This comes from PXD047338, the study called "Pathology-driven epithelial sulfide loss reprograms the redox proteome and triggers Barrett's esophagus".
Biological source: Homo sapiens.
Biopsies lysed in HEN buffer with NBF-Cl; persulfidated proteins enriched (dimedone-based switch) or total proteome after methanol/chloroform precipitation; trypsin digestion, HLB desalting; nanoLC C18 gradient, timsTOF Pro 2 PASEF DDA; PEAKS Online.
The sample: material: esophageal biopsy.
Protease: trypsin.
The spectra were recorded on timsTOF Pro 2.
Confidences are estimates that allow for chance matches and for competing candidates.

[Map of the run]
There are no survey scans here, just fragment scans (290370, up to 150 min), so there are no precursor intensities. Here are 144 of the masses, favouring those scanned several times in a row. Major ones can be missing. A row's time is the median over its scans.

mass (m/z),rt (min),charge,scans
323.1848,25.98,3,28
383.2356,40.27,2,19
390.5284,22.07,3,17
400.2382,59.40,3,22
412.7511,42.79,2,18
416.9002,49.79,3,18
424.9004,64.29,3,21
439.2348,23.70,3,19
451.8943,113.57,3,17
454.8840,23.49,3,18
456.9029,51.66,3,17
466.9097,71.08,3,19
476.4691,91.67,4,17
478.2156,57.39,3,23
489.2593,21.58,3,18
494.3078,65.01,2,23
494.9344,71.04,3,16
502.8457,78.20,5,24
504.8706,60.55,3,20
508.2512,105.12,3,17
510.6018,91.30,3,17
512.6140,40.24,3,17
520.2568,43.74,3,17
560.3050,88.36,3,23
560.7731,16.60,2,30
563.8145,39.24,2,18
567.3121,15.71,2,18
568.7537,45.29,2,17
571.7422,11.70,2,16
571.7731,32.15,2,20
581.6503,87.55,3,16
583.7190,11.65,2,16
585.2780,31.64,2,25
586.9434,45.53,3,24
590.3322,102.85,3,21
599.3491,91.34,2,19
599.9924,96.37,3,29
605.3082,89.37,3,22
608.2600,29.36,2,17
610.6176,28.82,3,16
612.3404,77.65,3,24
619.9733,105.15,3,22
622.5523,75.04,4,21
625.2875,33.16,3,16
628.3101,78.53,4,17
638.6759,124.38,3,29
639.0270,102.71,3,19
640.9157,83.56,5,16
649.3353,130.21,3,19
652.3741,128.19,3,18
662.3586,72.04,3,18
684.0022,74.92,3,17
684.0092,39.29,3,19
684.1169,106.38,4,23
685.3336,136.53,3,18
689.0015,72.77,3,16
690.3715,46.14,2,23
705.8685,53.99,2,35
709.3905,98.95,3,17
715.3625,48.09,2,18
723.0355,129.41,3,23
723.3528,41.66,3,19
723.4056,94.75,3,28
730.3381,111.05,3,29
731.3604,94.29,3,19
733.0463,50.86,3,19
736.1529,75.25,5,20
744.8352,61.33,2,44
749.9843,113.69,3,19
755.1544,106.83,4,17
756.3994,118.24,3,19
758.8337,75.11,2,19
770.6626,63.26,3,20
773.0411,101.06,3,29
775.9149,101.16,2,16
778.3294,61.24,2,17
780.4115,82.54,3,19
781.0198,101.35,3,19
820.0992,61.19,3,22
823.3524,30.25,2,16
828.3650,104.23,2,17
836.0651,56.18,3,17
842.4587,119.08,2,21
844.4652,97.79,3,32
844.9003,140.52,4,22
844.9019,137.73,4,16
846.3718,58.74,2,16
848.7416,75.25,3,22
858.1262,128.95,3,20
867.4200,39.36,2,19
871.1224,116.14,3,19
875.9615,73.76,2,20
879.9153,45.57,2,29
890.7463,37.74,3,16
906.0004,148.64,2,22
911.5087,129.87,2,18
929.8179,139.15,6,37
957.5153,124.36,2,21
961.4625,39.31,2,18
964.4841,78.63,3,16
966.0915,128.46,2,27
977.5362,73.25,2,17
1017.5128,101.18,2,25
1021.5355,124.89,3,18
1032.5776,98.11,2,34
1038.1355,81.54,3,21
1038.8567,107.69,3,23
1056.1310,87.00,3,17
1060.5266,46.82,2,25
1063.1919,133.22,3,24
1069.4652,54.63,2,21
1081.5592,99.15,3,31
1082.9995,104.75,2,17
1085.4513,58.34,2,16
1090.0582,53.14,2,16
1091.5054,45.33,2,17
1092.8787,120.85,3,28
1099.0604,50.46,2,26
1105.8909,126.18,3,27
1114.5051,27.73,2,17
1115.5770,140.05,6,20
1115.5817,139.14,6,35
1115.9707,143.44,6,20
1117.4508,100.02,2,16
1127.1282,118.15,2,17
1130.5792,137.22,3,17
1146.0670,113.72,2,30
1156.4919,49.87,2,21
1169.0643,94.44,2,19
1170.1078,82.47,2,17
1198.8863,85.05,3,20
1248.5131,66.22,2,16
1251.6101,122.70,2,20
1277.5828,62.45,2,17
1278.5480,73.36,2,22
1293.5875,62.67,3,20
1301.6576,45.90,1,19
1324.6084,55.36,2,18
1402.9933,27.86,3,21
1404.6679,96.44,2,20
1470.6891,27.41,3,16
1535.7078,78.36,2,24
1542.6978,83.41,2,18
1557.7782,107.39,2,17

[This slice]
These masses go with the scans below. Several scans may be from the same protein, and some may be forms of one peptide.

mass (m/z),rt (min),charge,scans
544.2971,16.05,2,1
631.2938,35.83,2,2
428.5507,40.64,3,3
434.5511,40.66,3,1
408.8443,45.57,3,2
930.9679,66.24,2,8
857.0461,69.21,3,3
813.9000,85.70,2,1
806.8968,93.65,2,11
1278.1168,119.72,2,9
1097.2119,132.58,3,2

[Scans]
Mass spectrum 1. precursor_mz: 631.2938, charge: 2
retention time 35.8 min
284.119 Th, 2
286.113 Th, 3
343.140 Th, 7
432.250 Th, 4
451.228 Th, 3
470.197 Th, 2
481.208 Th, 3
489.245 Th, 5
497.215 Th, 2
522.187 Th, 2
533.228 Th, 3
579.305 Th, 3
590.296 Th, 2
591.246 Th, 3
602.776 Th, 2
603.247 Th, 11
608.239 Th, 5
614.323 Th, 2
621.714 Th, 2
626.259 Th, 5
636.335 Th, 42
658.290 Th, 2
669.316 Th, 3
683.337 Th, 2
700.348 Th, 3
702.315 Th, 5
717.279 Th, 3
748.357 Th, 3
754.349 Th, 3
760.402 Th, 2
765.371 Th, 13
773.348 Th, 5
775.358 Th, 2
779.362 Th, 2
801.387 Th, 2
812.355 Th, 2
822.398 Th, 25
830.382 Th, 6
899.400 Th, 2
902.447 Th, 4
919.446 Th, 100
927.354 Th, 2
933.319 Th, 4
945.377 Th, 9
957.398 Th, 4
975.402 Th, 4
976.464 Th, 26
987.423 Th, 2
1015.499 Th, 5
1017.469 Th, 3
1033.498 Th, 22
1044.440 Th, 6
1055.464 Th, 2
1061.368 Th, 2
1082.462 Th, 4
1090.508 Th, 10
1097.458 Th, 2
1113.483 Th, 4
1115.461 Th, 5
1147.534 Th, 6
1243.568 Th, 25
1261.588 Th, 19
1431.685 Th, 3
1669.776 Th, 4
Best hit: GGGGGGPGEGFDVAK (almost certain)
From: Developmentally-regulated GTP-binding protein 1 (DRG1, Q9Y295)
Ions assigned: b5 = 286.113; b6 = 343.140; y4 = 432.250; y9-H2O++ = 451.228; b8 = 497.215; y5 = 579.305; y14++ = 602.776; b9-H2O = 608.239; b9 = 626.259; y6 = 636.335; y7-NH3 = 748.357; y7 = 765.371; y8 = 822.398; y9 = 919.446; b12-H2O = 927.354; b12 = 945.377; y10 = 976.464; y11-H2O = 1015.499; y11 = 1033.498; b13 = 1044.440; y12 = 1090.508; b14-H2O = 1097.458; b14 = 1115.461; y13 = 1147.534

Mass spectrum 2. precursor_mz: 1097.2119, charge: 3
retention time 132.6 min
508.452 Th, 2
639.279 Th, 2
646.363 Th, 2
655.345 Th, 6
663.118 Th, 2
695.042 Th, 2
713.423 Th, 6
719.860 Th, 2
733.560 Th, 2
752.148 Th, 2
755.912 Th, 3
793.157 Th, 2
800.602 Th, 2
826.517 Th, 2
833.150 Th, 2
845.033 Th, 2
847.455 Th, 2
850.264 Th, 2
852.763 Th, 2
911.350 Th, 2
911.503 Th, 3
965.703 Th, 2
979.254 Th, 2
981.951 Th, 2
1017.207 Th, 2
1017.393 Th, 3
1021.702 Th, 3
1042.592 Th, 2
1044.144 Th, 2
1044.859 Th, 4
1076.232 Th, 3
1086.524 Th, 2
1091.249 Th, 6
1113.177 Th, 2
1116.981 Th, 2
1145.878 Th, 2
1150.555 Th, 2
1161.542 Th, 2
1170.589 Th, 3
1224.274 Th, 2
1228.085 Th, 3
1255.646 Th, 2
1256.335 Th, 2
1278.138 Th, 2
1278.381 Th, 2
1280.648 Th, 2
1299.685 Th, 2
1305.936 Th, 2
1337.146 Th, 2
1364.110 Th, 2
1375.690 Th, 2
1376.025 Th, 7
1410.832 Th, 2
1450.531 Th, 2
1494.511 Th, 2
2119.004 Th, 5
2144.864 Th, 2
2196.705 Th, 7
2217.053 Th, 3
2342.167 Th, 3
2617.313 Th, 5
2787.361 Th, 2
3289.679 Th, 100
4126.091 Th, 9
Best hit: ELLM[+15.9949]GIFEM[+15.9949]GWEKPSPIQEESIPIALSGR (highly likely)
From: Probable ATP-dependent RNA helicase DDX6 (DDX6, P26196)
Ions assigned: b6-H2O = 655.345; y7 = 713.423; y8 = 826.517; y16++ = 847.455; y17++ = 911.503; y10 = 1042.592; y12 = 1299.685; b18 = 2119.004; y23 = 2617.313; b24 = 2787.361

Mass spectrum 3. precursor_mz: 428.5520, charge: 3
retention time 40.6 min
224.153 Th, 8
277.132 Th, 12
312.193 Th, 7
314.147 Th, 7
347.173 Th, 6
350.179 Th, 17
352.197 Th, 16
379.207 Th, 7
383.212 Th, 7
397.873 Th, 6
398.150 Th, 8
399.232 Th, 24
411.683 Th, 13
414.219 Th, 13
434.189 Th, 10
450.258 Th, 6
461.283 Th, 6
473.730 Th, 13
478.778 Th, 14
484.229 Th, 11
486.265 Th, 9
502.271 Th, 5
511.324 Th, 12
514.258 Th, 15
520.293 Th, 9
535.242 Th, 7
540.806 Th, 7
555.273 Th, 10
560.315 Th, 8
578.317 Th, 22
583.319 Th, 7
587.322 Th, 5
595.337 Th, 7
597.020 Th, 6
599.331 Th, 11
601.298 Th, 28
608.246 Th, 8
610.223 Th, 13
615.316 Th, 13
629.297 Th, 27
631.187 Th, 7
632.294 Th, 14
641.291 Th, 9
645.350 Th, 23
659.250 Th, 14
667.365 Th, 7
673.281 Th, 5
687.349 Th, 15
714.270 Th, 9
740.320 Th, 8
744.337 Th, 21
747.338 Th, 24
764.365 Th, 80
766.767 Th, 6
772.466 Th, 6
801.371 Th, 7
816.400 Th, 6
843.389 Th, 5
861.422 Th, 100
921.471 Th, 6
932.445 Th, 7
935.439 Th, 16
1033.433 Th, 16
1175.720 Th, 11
Best hit: THLAPYSDE[-18.0106]LR (about even); THLAPYSD[-18.0106]ELR (less likely)
Same sequence; the site is what is uncertain.
From: Apolipoprotein A-I (APOA1, P02647)
Ions assigned (best match): b3 = 352.197; y3 = 399.232; b5-H2O = 502.271; y4 = 514.258; b5 = 520.293; b10++ = 555.273; y5 = 601.298; y6-NH3 = 747.338; y6 = 764.365; y7-H2O = 843.389; y7 = 861.422; y8 = 932.445

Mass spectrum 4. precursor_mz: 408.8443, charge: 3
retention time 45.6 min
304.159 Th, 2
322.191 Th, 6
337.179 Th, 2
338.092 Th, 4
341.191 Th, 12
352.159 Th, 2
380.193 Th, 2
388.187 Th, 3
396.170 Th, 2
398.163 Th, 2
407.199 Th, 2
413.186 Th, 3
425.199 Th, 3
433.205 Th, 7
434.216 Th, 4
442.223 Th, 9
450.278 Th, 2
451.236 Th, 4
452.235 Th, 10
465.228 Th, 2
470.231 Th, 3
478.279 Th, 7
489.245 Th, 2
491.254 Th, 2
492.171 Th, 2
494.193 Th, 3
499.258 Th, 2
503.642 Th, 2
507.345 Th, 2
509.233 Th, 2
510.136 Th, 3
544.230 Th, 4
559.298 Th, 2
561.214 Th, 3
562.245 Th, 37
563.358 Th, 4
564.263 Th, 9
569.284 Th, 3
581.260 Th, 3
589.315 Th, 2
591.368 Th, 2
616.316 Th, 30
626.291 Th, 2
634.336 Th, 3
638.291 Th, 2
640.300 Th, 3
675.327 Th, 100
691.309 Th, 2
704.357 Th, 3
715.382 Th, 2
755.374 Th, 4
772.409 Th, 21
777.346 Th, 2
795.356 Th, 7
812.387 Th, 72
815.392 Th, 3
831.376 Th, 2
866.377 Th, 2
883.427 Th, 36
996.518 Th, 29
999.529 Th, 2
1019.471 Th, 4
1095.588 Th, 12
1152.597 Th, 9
Best hit: HETGTHEEER (less likely)
From: Alpha-protein kinase 2 (ALPK2, Q86TB3), if the peptide is right
Ions assigned: y2 = 304.159; y3 = 433.205; y9++ = 544.230; y4 = 562.245

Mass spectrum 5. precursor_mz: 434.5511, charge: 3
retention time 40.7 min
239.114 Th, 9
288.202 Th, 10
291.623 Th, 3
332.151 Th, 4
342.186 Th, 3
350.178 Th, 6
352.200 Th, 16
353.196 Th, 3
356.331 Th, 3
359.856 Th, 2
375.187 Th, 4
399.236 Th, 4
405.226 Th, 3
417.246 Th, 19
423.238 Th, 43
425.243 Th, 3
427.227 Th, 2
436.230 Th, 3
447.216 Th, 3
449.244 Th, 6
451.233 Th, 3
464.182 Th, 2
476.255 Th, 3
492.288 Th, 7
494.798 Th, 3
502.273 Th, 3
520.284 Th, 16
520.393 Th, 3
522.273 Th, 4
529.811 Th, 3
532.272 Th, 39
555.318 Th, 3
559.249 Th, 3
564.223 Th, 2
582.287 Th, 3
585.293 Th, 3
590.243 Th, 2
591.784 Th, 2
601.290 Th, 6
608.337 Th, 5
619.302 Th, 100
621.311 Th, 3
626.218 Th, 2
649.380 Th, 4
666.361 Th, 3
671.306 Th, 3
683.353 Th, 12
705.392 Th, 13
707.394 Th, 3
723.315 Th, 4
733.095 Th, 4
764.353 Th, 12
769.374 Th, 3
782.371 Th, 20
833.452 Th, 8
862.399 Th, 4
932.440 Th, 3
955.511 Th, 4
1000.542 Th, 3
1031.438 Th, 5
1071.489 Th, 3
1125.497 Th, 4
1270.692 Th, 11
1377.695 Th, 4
Best hit: THLAPYSDELR (almost certain)
From: Apolipoprotein A-I (APOA1, P02647)
Ions assigned: b2 = 239.114; y2 = 288.202; b6++ = 342.186; b3 = 352.200; y3-H2O = 399.236; b4-H2O = 405.226; y3 = 417.246; b4 = 423.238; b5-H2O = 502.273; b5 = 520.284; y4 = 532.272; y5-H2O = 601.290; y5 = 619.302; b6 = 683.353; y6-H2O = 764.353; y6 = 782.371; y7-NH3 = 862.399; y8-H2O = 932.440

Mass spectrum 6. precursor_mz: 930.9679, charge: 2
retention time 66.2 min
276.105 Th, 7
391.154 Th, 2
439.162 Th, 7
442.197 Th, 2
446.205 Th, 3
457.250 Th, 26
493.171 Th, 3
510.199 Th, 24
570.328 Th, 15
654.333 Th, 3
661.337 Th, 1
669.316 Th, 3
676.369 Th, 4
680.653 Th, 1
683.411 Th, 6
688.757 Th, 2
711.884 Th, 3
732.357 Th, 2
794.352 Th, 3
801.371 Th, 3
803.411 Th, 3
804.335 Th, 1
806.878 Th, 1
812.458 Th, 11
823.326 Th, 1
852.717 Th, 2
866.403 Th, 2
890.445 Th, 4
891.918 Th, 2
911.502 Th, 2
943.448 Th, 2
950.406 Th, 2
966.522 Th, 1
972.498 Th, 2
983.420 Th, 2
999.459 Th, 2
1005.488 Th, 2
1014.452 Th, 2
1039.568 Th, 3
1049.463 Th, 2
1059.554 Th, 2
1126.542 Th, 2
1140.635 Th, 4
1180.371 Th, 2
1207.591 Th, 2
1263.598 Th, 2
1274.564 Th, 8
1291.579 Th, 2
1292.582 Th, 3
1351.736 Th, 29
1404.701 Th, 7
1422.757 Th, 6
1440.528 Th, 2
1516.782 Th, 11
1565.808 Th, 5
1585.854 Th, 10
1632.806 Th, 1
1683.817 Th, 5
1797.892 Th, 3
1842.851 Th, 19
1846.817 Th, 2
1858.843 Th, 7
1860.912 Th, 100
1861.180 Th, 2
Best hit: TENPVIM[+15.9949]GLSSQN[+0.9840]GQLR (less likely)
From: Probable ATP-dependent RNA helicase DDX6 (DDX6, P26196), if the peptide is right
Ions assigned: b4 = 442.197; b6 = 654.333; b7 = 801.371; y7 = 803.411; y8 = 890.445; y11 = 1207.591; y14 = 1516.782

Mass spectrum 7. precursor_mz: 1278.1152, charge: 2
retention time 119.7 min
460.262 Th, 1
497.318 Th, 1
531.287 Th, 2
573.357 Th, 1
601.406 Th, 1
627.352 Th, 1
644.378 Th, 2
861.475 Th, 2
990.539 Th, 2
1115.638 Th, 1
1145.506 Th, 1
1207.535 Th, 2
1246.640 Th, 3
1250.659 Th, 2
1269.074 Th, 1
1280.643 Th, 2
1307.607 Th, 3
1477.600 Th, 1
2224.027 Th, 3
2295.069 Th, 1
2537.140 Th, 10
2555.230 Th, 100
Best hit: LFAQLAGDDM[+15.9949]EVSATELM[+15.9949]NILNK (highly likely)
From: Calpain small subunit 1 (CAPNS1, P04632)
Ions assigned: b4 = 460.262; b6-NH3 = 627.352; b6 = 644.378; y7 = 861.475; y8 = 990.539; b11 = 1207.535; y20 = 2224.027; b21 = 2295.069; parent = 2555.230

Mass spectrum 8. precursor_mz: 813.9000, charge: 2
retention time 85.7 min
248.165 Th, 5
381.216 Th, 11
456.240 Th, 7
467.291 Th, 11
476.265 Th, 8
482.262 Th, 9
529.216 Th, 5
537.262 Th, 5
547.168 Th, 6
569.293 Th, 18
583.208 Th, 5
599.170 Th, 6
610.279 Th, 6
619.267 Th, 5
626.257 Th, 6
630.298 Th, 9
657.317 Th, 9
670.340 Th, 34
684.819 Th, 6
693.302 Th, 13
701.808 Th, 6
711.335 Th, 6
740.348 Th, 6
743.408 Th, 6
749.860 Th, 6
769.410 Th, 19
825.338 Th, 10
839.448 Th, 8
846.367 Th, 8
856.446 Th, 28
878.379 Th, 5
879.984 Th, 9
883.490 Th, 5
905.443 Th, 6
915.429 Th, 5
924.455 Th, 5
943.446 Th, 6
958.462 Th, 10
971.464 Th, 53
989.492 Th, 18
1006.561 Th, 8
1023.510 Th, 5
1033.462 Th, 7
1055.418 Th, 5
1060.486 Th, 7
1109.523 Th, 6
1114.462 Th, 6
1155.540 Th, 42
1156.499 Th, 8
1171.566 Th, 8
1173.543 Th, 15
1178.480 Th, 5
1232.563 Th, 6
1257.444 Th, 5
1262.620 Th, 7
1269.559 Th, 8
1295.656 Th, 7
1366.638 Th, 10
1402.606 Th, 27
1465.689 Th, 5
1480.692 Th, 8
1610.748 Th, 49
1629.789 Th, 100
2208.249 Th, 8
Best hit: unassigned

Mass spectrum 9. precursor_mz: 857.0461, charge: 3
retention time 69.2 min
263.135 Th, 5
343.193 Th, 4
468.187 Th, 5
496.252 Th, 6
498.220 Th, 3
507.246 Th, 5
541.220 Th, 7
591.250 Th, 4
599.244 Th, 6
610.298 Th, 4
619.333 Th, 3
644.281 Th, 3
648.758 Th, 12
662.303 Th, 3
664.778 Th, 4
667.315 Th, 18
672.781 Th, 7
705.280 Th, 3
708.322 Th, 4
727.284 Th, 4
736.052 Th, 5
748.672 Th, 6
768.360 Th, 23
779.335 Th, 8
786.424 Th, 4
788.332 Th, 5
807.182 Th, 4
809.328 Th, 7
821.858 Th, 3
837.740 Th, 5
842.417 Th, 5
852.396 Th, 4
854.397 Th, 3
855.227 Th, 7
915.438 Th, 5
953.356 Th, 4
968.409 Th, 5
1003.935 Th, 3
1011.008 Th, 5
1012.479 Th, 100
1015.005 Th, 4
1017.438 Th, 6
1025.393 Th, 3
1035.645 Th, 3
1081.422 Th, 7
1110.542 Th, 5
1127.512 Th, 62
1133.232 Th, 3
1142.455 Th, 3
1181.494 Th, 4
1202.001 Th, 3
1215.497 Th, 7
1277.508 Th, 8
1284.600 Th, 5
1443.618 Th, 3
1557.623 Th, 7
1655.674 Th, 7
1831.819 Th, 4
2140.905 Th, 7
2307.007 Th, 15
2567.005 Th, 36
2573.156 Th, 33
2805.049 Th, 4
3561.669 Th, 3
Best hit: YVPGSASM[+15.9949]GTTM[+15.9949]AGVDPFTGNSAYR (highly likely)
From: Phospholipase A-2-activating protein (PLAA, Q9Y263)
Ions assigned: b2 = 263.135; y4 = 496.252; y5 = 610.298; b7 = 662.303; y6 = 667.315; y7 = 768.360; y16++ = 852.396; y8 = 915.438; y9 = 1012.479; y10 = 1127.512; b12 = 1215.497; y23 = 2307.007

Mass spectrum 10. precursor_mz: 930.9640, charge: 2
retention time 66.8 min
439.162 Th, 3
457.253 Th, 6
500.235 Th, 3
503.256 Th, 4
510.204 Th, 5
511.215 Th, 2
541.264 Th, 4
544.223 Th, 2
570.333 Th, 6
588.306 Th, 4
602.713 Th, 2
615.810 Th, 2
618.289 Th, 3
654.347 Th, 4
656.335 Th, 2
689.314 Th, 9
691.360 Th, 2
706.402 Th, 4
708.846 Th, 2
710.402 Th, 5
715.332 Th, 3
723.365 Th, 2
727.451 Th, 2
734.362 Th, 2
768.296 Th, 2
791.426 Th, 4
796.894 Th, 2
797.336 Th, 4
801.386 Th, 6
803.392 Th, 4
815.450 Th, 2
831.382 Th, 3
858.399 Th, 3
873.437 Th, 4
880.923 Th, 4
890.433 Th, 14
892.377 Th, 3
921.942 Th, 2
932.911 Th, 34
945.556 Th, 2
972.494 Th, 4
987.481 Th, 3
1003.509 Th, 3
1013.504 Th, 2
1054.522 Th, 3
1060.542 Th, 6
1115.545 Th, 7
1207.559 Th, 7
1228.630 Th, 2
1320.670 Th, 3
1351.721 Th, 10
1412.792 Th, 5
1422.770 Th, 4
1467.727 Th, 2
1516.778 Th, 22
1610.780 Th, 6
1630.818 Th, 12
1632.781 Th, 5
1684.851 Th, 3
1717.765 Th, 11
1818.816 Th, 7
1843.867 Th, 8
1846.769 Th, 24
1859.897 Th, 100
Best hit: TENPVIM[+15.9949]GLSSQN[+0.9840]GQLR (highly likely); TENPVIM[+15.9949]GLSSQNGQ[+0.9840]LR (less likely)
Same sequence; the site is what is uncertain.
From: Probable ATP-dependent RNA helicase DDX6 (DDX6, P26196)
Ions assigned (best match): b5 = 541.264; y5 = 588.306; b6 = 654.347; b7 = 801.386; y7 = 803.392; b8 = 858.399; y8 = 890.433; parent-H2O++ = 921.942; y9 = 1003.509; y10 = 1060.542; y11 = 1207.559; y12 = 1320.670; y14 = 1516.778; y15 = 1630.818

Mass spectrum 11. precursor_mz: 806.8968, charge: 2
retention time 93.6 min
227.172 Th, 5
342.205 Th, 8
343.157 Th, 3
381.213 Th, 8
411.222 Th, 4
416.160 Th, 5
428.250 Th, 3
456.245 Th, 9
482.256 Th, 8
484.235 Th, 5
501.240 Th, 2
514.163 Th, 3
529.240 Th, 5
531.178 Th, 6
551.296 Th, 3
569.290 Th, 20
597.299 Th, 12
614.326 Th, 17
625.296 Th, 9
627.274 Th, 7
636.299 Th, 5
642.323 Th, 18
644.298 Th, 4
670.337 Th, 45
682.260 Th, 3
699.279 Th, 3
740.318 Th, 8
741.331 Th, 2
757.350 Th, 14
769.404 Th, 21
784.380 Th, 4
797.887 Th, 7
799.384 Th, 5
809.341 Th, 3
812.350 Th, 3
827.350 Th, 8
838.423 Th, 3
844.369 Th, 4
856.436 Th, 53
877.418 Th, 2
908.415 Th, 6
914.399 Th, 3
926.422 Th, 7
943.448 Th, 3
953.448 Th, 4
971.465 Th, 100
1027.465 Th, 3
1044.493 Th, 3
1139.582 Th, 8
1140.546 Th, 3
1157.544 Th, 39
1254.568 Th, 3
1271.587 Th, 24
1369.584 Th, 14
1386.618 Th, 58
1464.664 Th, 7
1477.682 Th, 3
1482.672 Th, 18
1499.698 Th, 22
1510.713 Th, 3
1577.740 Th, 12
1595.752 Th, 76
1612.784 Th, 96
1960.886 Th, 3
Best hit: LLDNWDSVTSTFSK (almost certain)
From: Apolipoprotein A-I (APOA1, P02647)
Ions assigned: b2 = 227.172; b3 = 342.205; y3 = 381.213; a4 = 428.250; b4 = 456.245; y4 = 482.256; int LDNW = 529.240; int DNWD = 531.178; y5 = 569.290; a5 = 614.326; b5-NH3 = 625.296; y11++ = 636.299; b5 = 642.323; y6 = 670.337; b6-NH3 = 740.318; b6 = 757.350; y7 = 769.404; parent-H2O++ = 797.887; b7-NH3 = 827.350; y8-H2O = 838.423; b7 = 844.369; y8 = 856.436; b8-NH3 = 926.422; b8 = 943.448; y9-H2O = 953.448; y9 = 971.465; b9-NH3 = 1027.465; b9 = 1044.493; y10 = 1157.544; y11-NH3 = 1254.568; y11 = 1271.587; y12-NH3 = 1369.584; y12 = 1386.618; y13-NH3 = 1482.672; y13 = 1499.698; parent = 1612.784

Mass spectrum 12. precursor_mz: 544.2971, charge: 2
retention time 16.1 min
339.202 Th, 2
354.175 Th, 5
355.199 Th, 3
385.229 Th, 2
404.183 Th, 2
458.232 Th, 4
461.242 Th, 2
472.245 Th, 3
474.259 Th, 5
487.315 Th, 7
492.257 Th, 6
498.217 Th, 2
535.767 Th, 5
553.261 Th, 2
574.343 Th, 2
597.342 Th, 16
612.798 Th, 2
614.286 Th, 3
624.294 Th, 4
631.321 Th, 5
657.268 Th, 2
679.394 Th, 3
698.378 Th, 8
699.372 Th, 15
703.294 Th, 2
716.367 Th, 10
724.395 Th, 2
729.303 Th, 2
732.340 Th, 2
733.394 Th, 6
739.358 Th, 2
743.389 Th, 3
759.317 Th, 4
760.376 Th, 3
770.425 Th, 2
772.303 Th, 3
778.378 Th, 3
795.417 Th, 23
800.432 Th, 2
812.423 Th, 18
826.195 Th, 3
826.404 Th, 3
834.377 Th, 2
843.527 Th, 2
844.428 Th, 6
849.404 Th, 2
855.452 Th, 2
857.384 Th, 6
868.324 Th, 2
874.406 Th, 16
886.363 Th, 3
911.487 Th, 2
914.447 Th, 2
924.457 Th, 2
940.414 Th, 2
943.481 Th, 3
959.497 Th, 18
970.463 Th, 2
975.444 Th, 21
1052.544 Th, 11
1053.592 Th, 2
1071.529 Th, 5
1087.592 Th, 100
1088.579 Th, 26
Best hit: KFNTPQQPK (almost certain)
From: Obg-like ATPase 1 (OLA1, Q9NTK5)
Ions assigned: y3-NH3 = 355.199; y5 = 597.342; y6 = 698.378; b6 = 716.367; y7 = 812.423; b7 = 844.428; b8-NH3 = 924.457; y8 = 959.497; parent = 1087.592

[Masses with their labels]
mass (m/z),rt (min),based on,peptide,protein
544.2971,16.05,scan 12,KFNTPQQPK,OLA1
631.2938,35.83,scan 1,GGGGGGPGEGFDVAK,DRG1
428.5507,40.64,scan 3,THLAPYSDE[-18.0106]LR (site uncertain),APOA1
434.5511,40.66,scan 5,THLAPYSDELR,APOA1
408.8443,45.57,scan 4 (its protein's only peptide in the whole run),HETGTHEEER (only a guess),"ALPK2, if the peptide is right (rests on one peptide)"
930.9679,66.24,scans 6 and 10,TENPVIM[+15.9949]GLSSQN[+0.9840]GQLR (site uncertain),DDX6
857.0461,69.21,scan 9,YVPGSASM[+15.9949]GTTM[+15.9949]AGVDPFTGNSAYR,PLAA
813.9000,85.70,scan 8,unassigned,-
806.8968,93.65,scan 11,LLDNWDSVTSTFSK,APOA1
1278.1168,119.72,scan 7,LFAQLAGDDM[+15.9949]EVSATELM[+15.9949]NILNK,CAPNS1
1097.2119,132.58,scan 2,ELLM[+15.9949]GIFEM[+15.9949]GWEKPSPIQEESIPIALSGR,DDX6

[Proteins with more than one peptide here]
- Scans 2 and 10: 2 peptides of Probable ATP-dependent RNA helicase DDX6 (DDX6, P26196). These scans cover residues 6-22 and 106-134 of its 483 residues. Scan 6 may belong here too.
- Scans 3, 5 and 11: 2 peptides of Apolipoprotein A-I (APOA1, P02647). These scans cover residues 70-83 and 185-195 of its 267 residues.